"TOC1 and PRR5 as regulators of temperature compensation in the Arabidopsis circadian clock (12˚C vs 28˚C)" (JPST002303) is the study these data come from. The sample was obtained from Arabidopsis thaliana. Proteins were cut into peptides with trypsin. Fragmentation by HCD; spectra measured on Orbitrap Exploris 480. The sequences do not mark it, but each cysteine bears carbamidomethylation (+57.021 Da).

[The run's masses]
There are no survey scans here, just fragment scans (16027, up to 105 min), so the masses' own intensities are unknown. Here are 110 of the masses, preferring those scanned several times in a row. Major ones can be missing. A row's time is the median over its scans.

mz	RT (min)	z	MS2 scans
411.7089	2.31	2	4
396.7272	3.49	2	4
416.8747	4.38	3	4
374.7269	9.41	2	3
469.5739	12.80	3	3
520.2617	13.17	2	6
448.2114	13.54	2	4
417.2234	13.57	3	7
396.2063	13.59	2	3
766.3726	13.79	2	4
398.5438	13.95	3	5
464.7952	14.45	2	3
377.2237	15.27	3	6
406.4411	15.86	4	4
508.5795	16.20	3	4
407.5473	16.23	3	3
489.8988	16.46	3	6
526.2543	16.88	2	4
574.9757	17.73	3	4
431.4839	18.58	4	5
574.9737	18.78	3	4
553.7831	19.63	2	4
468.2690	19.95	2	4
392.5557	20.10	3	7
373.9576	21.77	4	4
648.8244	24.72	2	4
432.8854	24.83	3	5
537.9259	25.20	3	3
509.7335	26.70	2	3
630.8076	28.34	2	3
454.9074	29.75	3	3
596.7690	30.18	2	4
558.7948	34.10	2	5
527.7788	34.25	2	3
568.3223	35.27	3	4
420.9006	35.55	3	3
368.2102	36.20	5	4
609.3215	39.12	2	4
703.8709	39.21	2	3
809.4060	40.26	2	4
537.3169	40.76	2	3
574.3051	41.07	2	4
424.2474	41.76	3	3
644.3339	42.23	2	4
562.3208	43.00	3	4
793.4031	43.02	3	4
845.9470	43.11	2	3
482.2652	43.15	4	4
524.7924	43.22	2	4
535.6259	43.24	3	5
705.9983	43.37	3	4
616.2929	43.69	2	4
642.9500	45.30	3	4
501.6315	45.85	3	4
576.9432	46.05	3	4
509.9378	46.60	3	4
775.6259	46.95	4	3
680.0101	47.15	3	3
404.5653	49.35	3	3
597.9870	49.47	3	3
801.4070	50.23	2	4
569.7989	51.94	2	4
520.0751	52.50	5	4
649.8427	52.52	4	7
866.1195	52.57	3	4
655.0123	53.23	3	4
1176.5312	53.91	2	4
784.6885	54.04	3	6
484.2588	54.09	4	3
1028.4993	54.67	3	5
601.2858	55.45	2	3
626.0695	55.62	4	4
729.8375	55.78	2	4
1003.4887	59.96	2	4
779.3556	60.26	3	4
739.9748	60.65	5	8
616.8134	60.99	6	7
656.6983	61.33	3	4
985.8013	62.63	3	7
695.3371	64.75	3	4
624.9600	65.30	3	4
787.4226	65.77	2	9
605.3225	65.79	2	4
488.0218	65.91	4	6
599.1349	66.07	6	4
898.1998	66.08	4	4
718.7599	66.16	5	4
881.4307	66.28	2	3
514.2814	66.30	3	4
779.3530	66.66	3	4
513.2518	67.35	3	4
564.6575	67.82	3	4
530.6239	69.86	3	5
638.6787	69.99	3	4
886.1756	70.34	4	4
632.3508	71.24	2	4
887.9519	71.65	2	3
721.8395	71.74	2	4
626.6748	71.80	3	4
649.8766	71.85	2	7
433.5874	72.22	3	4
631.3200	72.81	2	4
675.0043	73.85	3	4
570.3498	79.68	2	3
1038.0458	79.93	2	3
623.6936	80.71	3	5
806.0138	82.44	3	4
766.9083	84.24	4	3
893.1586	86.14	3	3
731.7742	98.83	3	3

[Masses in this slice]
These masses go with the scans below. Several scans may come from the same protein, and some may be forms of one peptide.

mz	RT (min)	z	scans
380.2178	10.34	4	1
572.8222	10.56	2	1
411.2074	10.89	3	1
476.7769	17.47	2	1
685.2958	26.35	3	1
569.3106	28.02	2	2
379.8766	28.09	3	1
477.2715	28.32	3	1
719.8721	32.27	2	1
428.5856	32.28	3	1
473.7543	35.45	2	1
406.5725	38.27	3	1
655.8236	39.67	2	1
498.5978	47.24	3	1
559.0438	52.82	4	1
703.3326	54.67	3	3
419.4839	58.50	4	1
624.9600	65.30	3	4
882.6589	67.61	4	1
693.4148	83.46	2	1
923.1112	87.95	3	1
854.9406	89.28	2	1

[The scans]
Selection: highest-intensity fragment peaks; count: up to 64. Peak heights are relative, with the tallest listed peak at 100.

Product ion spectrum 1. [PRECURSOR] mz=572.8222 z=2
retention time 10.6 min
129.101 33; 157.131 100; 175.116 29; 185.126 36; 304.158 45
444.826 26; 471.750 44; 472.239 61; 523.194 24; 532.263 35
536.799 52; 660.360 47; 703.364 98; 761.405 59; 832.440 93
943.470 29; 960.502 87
Best hit: ALQATKVEER, probability 0.99
Source protein: RGG repeats nuclear RNA binding protein C (RGGC, Q9LVT8) (or a close relative)
Peak labels:
- a2+, 157.131
- y1+, 175.116
- b2+, 185.126
- y2+, 304.158
- y8-H2O++, 471.750
- y8-NH3++, 472.239
- y4+, 532.263
- y5+, 660.360
- y6+, 761.405
- y7+, 832.440
- y8-NH3+, 943.470
- y8+, 960.502

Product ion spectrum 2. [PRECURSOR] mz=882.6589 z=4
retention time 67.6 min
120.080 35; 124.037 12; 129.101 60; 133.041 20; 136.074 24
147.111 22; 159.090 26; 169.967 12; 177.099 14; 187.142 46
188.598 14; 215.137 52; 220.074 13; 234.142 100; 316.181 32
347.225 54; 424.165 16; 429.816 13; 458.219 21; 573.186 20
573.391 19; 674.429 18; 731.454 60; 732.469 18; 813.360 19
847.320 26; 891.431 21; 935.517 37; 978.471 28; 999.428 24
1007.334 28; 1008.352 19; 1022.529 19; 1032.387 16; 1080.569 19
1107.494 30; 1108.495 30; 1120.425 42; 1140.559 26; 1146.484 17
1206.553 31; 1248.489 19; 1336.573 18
Best hit: KEAENCDCLQGFQVCHSLGGGTGSGM(+15.99)GTLLISK, probability 0.90
Source protein: Tubulin beta-3 chain (TUBB3, Q9ASR0) (or a close relative)
Peak labels:
- F immonium, 120.080
- y1-H2O+, 129.101
- C(cam) immonium, 133.041
- y1+, 147.111
- internal-TL-CO, 187.142
- internal-TL, 215.137
- y2+, 234.142
- y3+, 347.225
- b7++, 424.165
- b4+, 458.219
- y5+, 573.391
- y6+, 674.429
- y7+, 731.454
- b7+, 847.320
- y9+, 935.517
- b8+, 1007.334
- y10+, 1022.529
- b9+, 1120.425
- y23++, 1140.559
- b10+, 1248.489

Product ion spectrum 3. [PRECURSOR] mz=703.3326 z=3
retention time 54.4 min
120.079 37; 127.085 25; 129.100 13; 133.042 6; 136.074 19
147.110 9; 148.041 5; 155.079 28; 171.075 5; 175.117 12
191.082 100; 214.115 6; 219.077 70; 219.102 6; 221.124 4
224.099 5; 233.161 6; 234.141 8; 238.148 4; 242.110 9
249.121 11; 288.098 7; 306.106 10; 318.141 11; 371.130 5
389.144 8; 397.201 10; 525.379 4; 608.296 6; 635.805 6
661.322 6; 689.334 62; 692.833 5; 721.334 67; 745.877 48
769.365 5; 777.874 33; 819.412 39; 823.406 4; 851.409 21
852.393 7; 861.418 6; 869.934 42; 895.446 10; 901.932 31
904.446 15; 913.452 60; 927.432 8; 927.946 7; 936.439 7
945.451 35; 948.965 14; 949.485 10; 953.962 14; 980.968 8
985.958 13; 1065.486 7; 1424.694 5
Best hit: M(+15.99)ASTFIGNSTSIQEM(+15.99)FRR, probability 0.99
Source protein: Tubulin beta-3 chain (TUBB3, Q9ASR0) (or a close relative)
Peak labels:
- F immonium, 120.079
- b2-CH4SO+, 155.079
- y1+, 175.117
- a2+, 191.082
- b2+, 219.077
- internal-TF-CO, 221.124
- b3-CH4SO+, 242.110
- internal-TF, 249.121
- b3-H2O+, 288.098
- b3+, 306.106
- b4-H2O+, 389.144
- y4-NH3+, 608.296
- y10++, 635.805
- y12-CH4SO++, 689.334
- y11++, 692.833
- y12++, 721.334
- y13-CH4SO++, 745.877
- y13-NH3++, 769.365
- y13++, 777.874
- y14-CH4SO++, 819.412
- y14++, 851.409
- y15-CH4SO++, 869.934
- y15++, 901.932
- y16-CH4SO++, 913.452
- y16-H2O++, 936.439
- y16++, 945.451
- y17-CH4SO++, 948.965
- y17++, 980.968
- y8-NH3+, 1065.486

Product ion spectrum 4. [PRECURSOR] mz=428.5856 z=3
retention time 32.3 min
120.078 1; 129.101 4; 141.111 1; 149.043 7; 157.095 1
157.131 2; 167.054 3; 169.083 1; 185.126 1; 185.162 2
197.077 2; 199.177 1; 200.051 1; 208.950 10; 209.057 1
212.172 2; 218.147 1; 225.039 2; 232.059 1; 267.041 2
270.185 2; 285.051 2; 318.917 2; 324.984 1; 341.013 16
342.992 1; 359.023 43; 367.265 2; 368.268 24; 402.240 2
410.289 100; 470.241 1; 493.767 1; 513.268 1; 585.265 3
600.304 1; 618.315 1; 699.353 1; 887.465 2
Best hit: LAIVNVGRQDAK, probability 0.90
Source protein: 26S proteasome non-ATPase regulatory subunit 14 homolog (RPN11, Q9LT08)
Peak labels:
- y1-H2O+, 129.101
- a2+, 157.131
- b2+, 185.126
- y2+, 218.147
- y9++, 493.767
- y5-NH3+, 600.304
- y8+, 887.465

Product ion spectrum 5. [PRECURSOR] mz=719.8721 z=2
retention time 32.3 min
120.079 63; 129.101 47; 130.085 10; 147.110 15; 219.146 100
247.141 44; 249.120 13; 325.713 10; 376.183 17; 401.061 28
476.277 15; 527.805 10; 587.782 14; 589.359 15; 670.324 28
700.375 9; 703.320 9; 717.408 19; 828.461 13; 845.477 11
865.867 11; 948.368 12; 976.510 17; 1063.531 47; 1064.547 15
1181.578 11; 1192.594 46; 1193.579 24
Best hit: VFESMQQLSNKK, probability 0.99
Source protein: RGG repeats nuclear RNA binding protein C (RGGC, Q9LVT8) (or a close relative)
Peak labels:
- F immonium, 120.079
- y1-H2O+, 129.101
- y1-NH3+, 130.085
- y1+, 147.110
- a2+, 219.146
- b2+, 247.141
- b3+, 376.183
- y4+, 476.277
- y5+, 589.359
- y11++, 670.324
- y6+, 717.408
- y7+, 845.477
- y8+, 976.510
- y10+, 1192.594

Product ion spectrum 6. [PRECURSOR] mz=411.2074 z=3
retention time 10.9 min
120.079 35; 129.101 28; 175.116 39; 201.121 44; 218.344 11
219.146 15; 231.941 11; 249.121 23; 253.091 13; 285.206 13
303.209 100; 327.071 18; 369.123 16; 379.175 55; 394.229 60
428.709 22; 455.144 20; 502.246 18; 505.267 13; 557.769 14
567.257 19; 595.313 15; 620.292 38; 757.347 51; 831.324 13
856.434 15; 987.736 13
Best hit: VEFVHDSDKR, probability 0.99
Source protein: DEAD-box ATP-dependent RNA helicase 52 (RH52, Q9M2F9)
Peak labels:
- F immonium, 120.079
- y1+, 175.116
- a2+, 201.121
- internal-HD, 253.091
- y2+, 303.209
- y6++, 379.175
- y7++, 428.709
- internal-HDSD, 455.144
- y8++, 502.246
- y4+, 505.267
- y5+, 620.292
- y6+, 757.347

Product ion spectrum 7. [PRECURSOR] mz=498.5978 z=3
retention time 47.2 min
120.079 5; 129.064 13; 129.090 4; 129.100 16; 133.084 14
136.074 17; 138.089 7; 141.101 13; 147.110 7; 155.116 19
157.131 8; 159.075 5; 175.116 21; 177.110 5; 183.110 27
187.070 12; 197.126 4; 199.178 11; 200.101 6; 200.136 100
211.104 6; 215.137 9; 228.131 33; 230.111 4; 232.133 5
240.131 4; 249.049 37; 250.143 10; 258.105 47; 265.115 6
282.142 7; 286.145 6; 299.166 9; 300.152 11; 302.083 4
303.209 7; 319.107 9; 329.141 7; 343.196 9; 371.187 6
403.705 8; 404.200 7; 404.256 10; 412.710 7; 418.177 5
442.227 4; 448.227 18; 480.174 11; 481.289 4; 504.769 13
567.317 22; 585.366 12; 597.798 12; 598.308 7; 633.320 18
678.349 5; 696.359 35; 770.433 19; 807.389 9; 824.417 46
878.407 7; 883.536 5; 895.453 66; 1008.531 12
Best hit: NLAGEIAQEYTKR as its M+1 isotope, probability 0.90
Source protein: 26S proteasome non-ATPase regulatory subunit 2 homolog A (RPN1A, Q9SIV2)
Peak labels:
- internal-AG, 129.064
- Y immonium, 136.074
- internal-GE-CO, 159.075
- y1+, 175.116
- internal-GE, 187.070
- internal-AQ, 200.101
- a2+, 200.136
- b2-NH3+, 211.104
- b2+, 228.131
- internal-QE-CO, 230.111
- internal-QE, 258.105
- internal-YT, 265.115
- b3-NH3+, 282.142
- b3+, 299.166
- internal-GEI, 300.152
- y2+, 303.209
- internal-AQE, 329.141
- internal-LAGE, 371.187
- y6-H2O++, 403.705
- y6-NH3++, 404.200
- y3+, 404.256
- y6++, 412.710
- y7++, 448.227
- y8++, 504.769
- y4+, 567.317
- y10++, 597.798
- b6+, 598.308
- y11++, 633.320
- y5-H2O+, 678.349
- y5+, 696.359
- y6-NH3+, 807.389
- y6+, 824.417
- y7+, 895.453
- y8+, 1008.531

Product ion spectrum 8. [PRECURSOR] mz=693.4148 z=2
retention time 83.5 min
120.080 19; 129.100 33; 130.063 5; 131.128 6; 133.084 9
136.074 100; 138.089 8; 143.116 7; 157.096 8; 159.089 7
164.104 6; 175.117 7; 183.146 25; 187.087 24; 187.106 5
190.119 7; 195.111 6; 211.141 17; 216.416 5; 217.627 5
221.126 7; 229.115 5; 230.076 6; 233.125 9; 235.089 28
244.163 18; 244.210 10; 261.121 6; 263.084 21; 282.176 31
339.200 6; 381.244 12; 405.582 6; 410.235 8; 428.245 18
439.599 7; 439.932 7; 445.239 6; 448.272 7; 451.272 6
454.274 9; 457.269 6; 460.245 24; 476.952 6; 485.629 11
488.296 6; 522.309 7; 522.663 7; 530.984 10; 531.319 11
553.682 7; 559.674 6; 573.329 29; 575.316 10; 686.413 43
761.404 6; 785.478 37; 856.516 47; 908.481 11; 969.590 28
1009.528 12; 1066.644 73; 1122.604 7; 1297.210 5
Best hit: GVYPLAVILSPTR, probability 0.99
Source protein: DEAD-box ATP-dependent RNA helicase 52 (RH52, Q9M2F9)
Peak labels:
- a2+, 129.100
- Y immonium, 136.074
- b2+, 157.096
- y1+, 175.117
- internal-PL-CO, 183.146
- internal-PL, 211.141
- internal-YP-CO, 233.125
- internal-YP, 261.121
- internal-PLA, 282.176
- internal-PLAV, 381.244
- internal-YPLA, 445.239
- y4+, 460.245
- y5+, 573.329
- y6+, 686.413
- y7+, 785.478
- y8+, 856.516
- y9+, 969.590
- y10+, 1066.644

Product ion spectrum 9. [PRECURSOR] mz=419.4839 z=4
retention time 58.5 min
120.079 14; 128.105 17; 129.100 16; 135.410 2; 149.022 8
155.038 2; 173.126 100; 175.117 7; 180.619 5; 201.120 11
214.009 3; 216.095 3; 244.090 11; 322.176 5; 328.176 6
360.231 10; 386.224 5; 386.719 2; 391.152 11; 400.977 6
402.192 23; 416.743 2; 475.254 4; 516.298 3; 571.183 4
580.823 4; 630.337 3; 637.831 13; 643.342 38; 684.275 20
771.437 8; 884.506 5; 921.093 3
Best hit: SLSINEFLKPADGKR, probability 0.99
Source protein: RGG repeats nuclear RNA binding protein C (RGGC, Q9LVT8)
Peak labels:
- F immonium, 120.079
- a2+, 173.126
- y1+, 175.117
- y3++, 180.619
- b2+, 201.120
- internal-NE-CO, 216.095
- internal-NE, 244.090
- y6++, 322.176
- y3+, 360.231
- y7++, 386.224
- y4+, 475.254
- y9++, 516.298
- y10++, 580.823
- y11++, 637.831
- y6+, 643.342
- y7+, 771.437

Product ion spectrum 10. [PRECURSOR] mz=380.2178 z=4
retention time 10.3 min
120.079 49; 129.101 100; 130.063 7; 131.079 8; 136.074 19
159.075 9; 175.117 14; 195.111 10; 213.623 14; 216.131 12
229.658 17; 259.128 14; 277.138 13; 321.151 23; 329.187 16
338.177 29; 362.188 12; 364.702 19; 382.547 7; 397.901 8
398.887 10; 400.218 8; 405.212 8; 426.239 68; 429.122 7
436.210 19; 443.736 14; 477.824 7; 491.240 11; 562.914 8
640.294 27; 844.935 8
Best hit: KKFVESASSKPGPR, probability 0.99
Source protein: Signal recognition particle subunit SRP54, chloroplastic (FFC, P37107)
Peak labels:
- F immonium, 120.079
- b2++, 129.101
- internal-SA-CO, 131.079
- internal-SA, 159.075
- y1+, 175.117
- y4++, 213.623
- internal-SK, 216.131
- y3+, 329.187
- y7++, 364.702
- y8++, 400.218
- y4+, 426.239
- y9++, 443.736

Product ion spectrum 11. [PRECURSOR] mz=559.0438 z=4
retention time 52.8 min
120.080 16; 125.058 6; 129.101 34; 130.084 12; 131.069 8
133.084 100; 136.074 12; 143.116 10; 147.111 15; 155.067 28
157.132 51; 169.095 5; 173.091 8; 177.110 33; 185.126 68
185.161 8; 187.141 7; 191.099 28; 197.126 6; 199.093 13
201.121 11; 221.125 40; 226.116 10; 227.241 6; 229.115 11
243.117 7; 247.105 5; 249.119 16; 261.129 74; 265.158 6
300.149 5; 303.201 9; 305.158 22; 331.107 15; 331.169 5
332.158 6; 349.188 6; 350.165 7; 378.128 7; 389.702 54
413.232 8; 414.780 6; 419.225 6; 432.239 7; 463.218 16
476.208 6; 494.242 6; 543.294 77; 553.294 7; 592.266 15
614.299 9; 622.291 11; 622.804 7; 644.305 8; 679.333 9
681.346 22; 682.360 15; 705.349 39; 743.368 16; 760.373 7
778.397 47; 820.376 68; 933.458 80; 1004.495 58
Best hit: KSEMPAVKNEELVPGATFTGK, probability 0.90
Source protein: Polyprotein of EF-Ts, chloroplastic (PETs, Q9SZD6)
Peak labels:
- F immonium, 120.080
- y1-H2O+, 129.101
- y1-NH3+, 130.084
- y1+, 147.111
- b3++, 173.091
- y8++, 389.702
- b4+, 476.208
- y5+, 553.294
- b11++, 622.291
- b6+, 644.305
- y7+, 681.346
- b7+, 743.368
- y8+, 778.397

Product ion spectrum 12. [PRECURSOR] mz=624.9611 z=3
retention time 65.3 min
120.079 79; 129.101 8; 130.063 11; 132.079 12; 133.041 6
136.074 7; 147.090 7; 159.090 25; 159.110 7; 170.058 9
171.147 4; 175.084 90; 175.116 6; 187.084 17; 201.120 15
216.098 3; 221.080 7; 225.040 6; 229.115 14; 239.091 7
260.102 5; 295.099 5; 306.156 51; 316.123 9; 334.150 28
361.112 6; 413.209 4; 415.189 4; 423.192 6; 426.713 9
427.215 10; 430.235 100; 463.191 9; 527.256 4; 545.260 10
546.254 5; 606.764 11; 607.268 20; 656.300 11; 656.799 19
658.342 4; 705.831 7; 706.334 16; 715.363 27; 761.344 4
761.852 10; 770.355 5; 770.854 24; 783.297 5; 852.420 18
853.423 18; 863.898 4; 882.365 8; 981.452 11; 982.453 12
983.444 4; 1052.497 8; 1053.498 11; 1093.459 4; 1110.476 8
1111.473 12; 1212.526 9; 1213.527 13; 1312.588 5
Best hit: FWEVVCAEHGIDPTGR, probability 0.99
Source protein: Tubulin beta-3 chain (TUBB3, Q9ASR0)
Peak labels:
- F immonium, 120.079
- C(cam) immonium, 133.041
- W immonium, 159.090
- y1+, 175.116
- internal-EV-CO, 201.120
- internal-EV, 229.115
- internal-VC, 260.102
- a2+, 306.156
- internal-WE, 316.123
- b2+, 334.150
- internal-CAE, 361.112
- y4-NH3+, 413.209
- internal-WEV, 415.189
- internal-HGID, 423.192
- y8++, 426.713
- internal-IDPT, 427.215
- y4+, 430.235
- b3+, 463.191
- y5+, 545.260
- y11++, 606.764
- y12++, 656.300
- y6+, 658.342
- y13++, 705.831
- y7+, 715.363
- y14-H2O++, 761.344
- y14++, 770.355
- y8+, 852.420
- y8+ M+1, 853.423
- y9+, 981.452
- y9+ M+1, 982.453
- y10+, 1052.497
- y11+, 1212.526

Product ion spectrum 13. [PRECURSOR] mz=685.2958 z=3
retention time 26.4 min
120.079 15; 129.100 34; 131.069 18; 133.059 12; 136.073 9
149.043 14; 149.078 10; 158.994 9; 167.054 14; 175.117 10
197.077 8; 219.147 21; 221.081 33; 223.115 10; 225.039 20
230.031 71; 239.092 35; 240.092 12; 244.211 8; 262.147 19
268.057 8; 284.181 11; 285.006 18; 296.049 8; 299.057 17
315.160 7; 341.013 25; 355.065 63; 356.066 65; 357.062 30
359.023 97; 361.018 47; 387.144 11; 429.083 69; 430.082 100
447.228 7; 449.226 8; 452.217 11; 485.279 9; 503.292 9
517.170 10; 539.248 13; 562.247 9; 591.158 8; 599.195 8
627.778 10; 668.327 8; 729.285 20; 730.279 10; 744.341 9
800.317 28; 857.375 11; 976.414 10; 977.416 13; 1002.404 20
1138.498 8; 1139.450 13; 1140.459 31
Best hit: DNRNNDAPGNENGFSGGYR, probability 0.90
Source protein: RGG repeats nuclear RNA binding protein C (RGGC, Q9LVT8)
Peak labels:
- F immonium, 120.079
- Y immonium, 136.073
- y1+, 175.117
- y4+, 452.217
- y5+, 539.248
- y12++, 627.778
- b6+, 729.285
- b7+, 800.317
- y8+, 857.375
- y11-H2O+, 1139.450
- y11-NH3+, 1140.459

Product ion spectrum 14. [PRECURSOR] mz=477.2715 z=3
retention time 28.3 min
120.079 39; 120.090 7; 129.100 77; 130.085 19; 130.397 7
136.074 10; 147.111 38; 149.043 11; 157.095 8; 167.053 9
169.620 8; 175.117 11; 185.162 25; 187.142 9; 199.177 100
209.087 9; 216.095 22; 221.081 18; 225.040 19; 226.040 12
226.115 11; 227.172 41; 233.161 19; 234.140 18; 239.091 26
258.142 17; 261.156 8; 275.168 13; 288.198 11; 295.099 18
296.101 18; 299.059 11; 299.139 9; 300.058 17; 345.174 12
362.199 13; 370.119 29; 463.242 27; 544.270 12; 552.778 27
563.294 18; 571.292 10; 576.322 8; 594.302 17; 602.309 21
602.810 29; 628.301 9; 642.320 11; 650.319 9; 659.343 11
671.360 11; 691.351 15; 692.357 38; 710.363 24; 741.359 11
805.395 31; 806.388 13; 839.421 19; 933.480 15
Best hit: LLVGNKNDLTSQK, probability 0.99
Source protein: Ras-related protein RABD2b (RABD2B, Q9FPJ4)
Peak labels:
- y1-H2O+, 129.100
- y1-NH3+, 130.085
- y1+, 147.111
- a2+, 199.177
- b2+, 227.172
- y2-NH3+, 258.142
- y2+, 275.168
- y3-NH3+, 345.174
- y3+, 362.199
- y4+, 463.242
- y10-NH3++, 544.270
- y10++, 552.778
- y5+, 576.322
- y11++, 602.309
- y11++ M+1, 602.810
- y6+, 691.351
- y7+, 805.395
- y8+, 933.480

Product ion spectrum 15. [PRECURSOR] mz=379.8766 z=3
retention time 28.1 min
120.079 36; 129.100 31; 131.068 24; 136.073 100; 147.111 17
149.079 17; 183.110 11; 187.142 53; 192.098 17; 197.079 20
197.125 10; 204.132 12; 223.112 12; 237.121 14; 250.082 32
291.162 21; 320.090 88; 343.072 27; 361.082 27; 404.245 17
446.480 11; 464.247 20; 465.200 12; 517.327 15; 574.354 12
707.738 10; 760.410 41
Best hit: YTLGEGLEKK, probability 0.99
Source protein: Polyprotein of EF-Ts, chloroplastic (PETs, Q9SZD6)
Peak labels:
- y1-H2O+, 129.100
- Y immonium, 136.073
- y1+, 147.111
- a2+, 237.121
- y3+, 404.245
- y4+, 517.327
- y5+, 574.354
- y7+, 760.410

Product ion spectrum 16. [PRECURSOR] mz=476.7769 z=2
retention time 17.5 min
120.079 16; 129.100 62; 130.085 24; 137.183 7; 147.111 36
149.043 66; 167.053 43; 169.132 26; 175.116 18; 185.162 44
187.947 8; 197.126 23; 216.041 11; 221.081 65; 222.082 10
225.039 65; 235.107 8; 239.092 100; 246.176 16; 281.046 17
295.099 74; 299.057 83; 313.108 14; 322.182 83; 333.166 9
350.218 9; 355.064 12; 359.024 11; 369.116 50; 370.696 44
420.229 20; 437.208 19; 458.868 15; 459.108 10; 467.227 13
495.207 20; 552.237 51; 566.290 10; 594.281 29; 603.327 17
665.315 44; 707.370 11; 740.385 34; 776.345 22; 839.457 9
Best hit: IVHDELVK, probability 0.99
Source protein: Signal recognition particle subunit SRP54, chloroplastic (FFC, P37107)
Peak labels:
- y1-H2O+, 129.100
- y1-NH3+, 130.085
- y1+, 147.111
- a2+, 185.162
- y2+, 246.176
- b3+, 350.218
- y6++, 370.696
- y7++, 420.229
- a5+, 566.290
- b5+, 594.281
- y5+, 603.327
- b6+, 707.370
- y6+, 740.385
- y7+, 839.457

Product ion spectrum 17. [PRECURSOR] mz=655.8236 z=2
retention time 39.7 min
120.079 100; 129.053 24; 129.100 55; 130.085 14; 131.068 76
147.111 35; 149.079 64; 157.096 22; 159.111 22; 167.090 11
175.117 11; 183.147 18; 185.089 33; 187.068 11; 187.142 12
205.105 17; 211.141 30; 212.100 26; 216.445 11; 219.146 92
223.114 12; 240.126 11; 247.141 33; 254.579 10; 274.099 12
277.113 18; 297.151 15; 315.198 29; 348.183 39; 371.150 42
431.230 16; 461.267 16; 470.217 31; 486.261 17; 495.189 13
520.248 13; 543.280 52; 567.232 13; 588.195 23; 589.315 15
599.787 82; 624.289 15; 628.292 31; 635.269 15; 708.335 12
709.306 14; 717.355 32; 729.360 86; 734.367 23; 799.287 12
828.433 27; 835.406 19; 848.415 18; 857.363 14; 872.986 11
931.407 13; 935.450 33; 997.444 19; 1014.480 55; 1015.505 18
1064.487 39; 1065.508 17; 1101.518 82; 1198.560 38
Relative to scan 5, the neutral mass is about 128.10 Da lighter. Recurring here: that scan's b2+ and y1+. Moved by the same mass: that scan's y4+ to 348.183 (y3+ here), y5+ to 461.267 (y4+ here), y6+ to 589.315 (y5+ here), y8+ to 848.415 (y7+ here), y10+ to 1064.487 (y9+ here).
Best hit: VFESMQQLSNK, probability 0.99
Source protein: RGG repeats nuclear RNA binding protein C (RGGC, Q9LVT8) (or a close relative)
Peak labels:
- F immonium, 120.079
- y1-H2O+, 129.100
- y1-NH3+, 130.085
- y1+, 147.111
- a2+, 219.146
- b2+, 247.141
- y3+, 348.183
- y4+, 461.267
- y5+, 589.315
- y7+, 848.415
- y8+, 935.450
- y9+, 1064.487
Probably mixed in: IPSGEVWGGNPAK [z=2] - b2+ 211.141, y3+ 315.198, y5+ 486.261, y6+ 543.280, y7+ 729.360, y10+ 1014.480, y11+ 1101.518

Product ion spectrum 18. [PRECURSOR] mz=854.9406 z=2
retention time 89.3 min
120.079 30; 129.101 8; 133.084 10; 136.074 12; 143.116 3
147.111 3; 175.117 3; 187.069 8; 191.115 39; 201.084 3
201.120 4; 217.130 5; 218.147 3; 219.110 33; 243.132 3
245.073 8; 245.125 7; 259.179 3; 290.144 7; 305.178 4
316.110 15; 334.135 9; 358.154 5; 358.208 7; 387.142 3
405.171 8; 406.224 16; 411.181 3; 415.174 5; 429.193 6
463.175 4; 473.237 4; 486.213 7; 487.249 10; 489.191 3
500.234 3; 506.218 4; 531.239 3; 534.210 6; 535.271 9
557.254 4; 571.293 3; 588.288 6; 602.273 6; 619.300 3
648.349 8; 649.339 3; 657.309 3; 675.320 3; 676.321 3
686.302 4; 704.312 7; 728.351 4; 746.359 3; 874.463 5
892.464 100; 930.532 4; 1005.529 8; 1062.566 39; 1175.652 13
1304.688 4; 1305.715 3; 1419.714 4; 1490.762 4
Best hit: AFADELGIPFLETSAK, probability 0.99
Source protein: Ras-related protein RABD2b (RABD2B, Q9FPJ4) (or a close relative)
Peak labels:
- F immonium, 120.079
- y1-H2O+, 129.101
- y1+, 147.111
- internal-AD, 187.069
- a2+, 191.115
- y2-NH3+, 201.120
- internal-PF-CO, 217.130
- y2+, 218.147
- b2+, 219.110
- internal-EL, 243.132
- internal-DE, 245.073
- internal-PF, 245.125
- b3+, 290.144
- y3+, 305.178
- internal-ADE, 316.110
- internal-FAD, 334.135
- internal-DEL, 358.154
- internal-IPF, 358.208
- b4+, 405.171
- y4+, 406.224
- internal-DELG, 415.174
- internal-ADEL, 429.193
- internal-FADE, 463.175
- internal-PFLE, 487.249
- a5+, 506.218
- b5+, 534.210
- y6+, 648.349
- internal-PFLETS, 675.320
- a7+, 676.321
- b7-H2O+, 686.302
- b7+, 704.312
- y8-H2O+, 874.463
- y8+, 892.464
- y10+, 1062.566
- y11+, 1175.652
- y12+, 1304.688
- y13+, 1419.714
- y14+, 1490.762

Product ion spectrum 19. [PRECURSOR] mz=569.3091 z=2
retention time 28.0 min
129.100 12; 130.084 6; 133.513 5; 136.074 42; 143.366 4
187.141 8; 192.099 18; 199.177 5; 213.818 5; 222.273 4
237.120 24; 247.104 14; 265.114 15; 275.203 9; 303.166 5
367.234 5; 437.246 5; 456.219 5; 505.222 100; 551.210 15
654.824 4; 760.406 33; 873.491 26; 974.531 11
Best hit: YTLGEGLEKK, probability 0.90
Source protein: Polyprotein of EF-Ts, chloroplastic (PETs, Q9SZD6)
Peak labels:
- y1-NH3+, 130.084
- Y immonium, 136.074
- a2+, 237.120
- b2-H2O+, 247.104
- b2+, 265.114
- y2+, 275.203
- y7+, 760.406
- y8+, 873.491

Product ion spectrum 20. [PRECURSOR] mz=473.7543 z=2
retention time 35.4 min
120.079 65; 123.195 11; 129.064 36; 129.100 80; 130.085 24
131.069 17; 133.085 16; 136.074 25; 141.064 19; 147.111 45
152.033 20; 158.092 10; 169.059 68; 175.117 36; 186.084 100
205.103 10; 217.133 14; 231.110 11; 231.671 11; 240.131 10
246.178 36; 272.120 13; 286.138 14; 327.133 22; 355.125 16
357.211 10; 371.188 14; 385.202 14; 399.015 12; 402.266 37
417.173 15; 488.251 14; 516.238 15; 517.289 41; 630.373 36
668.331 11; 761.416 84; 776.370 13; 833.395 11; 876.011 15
Best hit: GQMLDGVVK, probability 0.99
Source protein: Polyprotein of EF-Ts, chloroplastic (PETs, Q9SZD6)
Peak labels:
- y1-H2O+, 129.100
- y1-NH3+, 130.085
- y1+, 147.111
- a2+, 158.092
- b2-NH3+, 169.059
- b2+, 186.084
- y2+, 246.178
- internal-DGV, 272.120
- internal-LDG, 286.138
- internal-DGVV, 371.188
- internal-LDGV, 385.202
- y4+, 402.266
- internal-MLDG, 417.173
- y5+, 517.289
- y6+, 630.373
- y7+, 761.416

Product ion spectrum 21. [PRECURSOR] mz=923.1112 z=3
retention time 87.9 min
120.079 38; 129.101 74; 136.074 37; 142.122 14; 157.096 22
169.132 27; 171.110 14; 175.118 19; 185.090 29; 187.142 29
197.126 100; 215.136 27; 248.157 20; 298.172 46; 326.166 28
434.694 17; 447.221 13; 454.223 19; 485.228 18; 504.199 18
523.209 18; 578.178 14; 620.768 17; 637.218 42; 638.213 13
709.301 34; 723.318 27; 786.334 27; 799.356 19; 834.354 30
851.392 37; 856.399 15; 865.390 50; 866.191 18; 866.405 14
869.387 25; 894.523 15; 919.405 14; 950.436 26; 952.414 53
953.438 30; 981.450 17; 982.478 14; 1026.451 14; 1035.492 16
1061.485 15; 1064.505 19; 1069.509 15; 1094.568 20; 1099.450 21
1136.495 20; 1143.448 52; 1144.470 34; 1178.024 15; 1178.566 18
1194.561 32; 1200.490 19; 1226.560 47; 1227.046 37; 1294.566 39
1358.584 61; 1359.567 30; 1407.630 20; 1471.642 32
Best hit: LTTPSFGDLNHLISATM(+15.99)SGVTCCLR, probability 0.90
Source protein: Tubulin beta-3 chain (TUBB3, Q9ASR0) (or a close relative)
Peak labels:
- F immonium, 120.079
- y1+, 175.118
- a2+, 187.142
- b2-H2O+, 197.126
- b2+, 215.136
- b3-H2O+, 298.172
- internal-PSFGD, 504.199
- y5+, 709.301
- y7+, 865.390
- y8+, 952.414
- y9+, 1099.450
- y21++, 1178.024
- y22-CH4SO++, 1194.561
- y10+, 1200.490
- y22++, 1226.560
- y12-CH4SO+, 1294.566
- y12+, 1358.584
- y13+, 1471.642

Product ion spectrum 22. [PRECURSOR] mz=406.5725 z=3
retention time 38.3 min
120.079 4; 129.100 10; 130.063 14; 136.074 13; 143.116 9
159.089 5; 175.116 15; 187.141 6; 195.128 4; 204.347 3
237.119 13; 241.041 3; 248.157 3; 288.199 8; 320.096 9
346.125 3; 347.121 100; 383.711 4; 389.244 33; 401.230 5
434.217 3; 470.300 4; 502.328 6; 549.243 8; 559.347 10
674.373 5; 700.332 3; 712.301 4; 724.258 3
Best hit: KKWTDGLTLR, probability 0.99
Source protein: 26S proteasome non-ATPase regulatory subunit 14 homolog (RPN11, Q9LT08)
Peak labels:
- b2++, 129.100
- W immonium, 159.089
- y1+, 175.116
- y3++, 195.128
- y2+, 288.199
- y3+, 389.244
- y4+, 502.328
- y5+, 559.347
- y6+, 674.373

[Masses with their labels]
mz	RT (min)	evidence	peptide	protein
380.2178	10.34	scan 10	KKFVESASSKPGPR	FFC
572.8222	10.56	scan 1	ALQATKVEER	RGGC (or a close relative)
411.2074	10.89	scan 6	VEFVHDSDKR	RH52
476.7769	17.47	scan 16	IVHDELVK	FFC
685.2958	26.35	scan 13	DNRNNDAPGNENGFSGGYR	RGGC
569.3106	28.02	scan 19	YTLGEGLEKK	PETs
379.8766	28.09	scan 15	YTLGEGLEKK	PETs
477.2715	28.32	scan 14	LLVGNKNDLTSQK	RABD2B
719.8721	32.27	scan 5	VFESMQQLSNKK	RGGC (or a close relative)
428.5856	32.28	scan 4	LAIVNVGRQDAK	RPN11
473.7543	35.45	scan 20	GQMLDGVVK	PETs
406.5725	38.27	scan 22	KKWTDGLTLR	RPN11
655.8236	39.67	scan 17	VFESMQQLSNK	RGGC (or a close relative)
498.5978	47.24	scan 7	NLAGEIAQEYTKR as its M+1 isotope	RPN1A
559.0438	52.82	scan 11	KSEMPAVKNEELVPGATFTGK	PETs
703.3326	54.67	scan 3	M(+15.99)ASTFIGNSTSIQEM(+15.99)FRR	TUBB3 (or a close relative)
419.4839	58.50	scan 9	SLSINEFLKPADGKR	RGGC
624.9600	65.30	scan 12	FWEVVCAEHGIDPTGR	TUBB3
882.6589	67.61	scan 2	KEAENCDCLQGFQVCHSLGGGTGSGM(+15.99)GTLLISK	TUBB3 (or a close relative)
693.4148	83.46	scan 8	GVYPLAVILSPTR	RH52
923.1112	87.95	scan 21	LTTPSFGDLNHLISATM(+15.99)SGVTCCLR	TUBB3 (or a close relative)
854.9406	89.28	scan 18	AFADELGIPFLETSAK	RABD2B (or a close relative)

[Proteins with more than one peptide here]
- Scans 1, 5, 9, 13 and 17: 5 peptides of RGG repeats nuclear RNA binding protein C (RGGC, Q9LVT8). These scans cover residues 86-104, 246-255, 261-272 and 299-313 of its 357 residues. 3 of the peptides could also come from a close relative.
- Scans 2, 3, 12 and 21: 4 peptides of Tubulin beta-3 chain (TUBB3, Q9ASR0). These scans cover residues 20-35, 122-154, 217-241 and 363-380 of its 450 residues. 3 of the peptides could also come from a close relative.
- Scans 4 and 22: 2 peptides of 26S proteasome non-ATPase regulatory subunit 14 homolog (RPN11, Q9LT08). These scans cover residues 222-231 and 269-280 of its 308 residues.
- Scans 6 and 8: 2 peptides of DEAD-box ATP-dependent RNA helicase 52 (RH52, Q9M2F9). These scans cover residues 222-234 and 377-386 of its 646 residues.
- Scans 10 and 16: 2 peptides of Signal recognition particle subunit SRP54, chloroplastic (FFC, P37107). These scans cover residues 153-160 and 545-558 of its 564 residues.
- Scans 11, 15, 19 and 20: 3 peptides of Polyprotein of EF-Ts, chloroplastic (PETs, Q9SZD6). These scans cover residues 122-142, 248-256 and 709-718 of its 953 residues.
- Scans 14 and 18: 2 peptides of Ras-related protein RABD2b (RABD2B, Q9FPJ4). These scans cover residues 117-129 and 138-153 of its 202 residues. 1 of the peptides could also come from a close relative.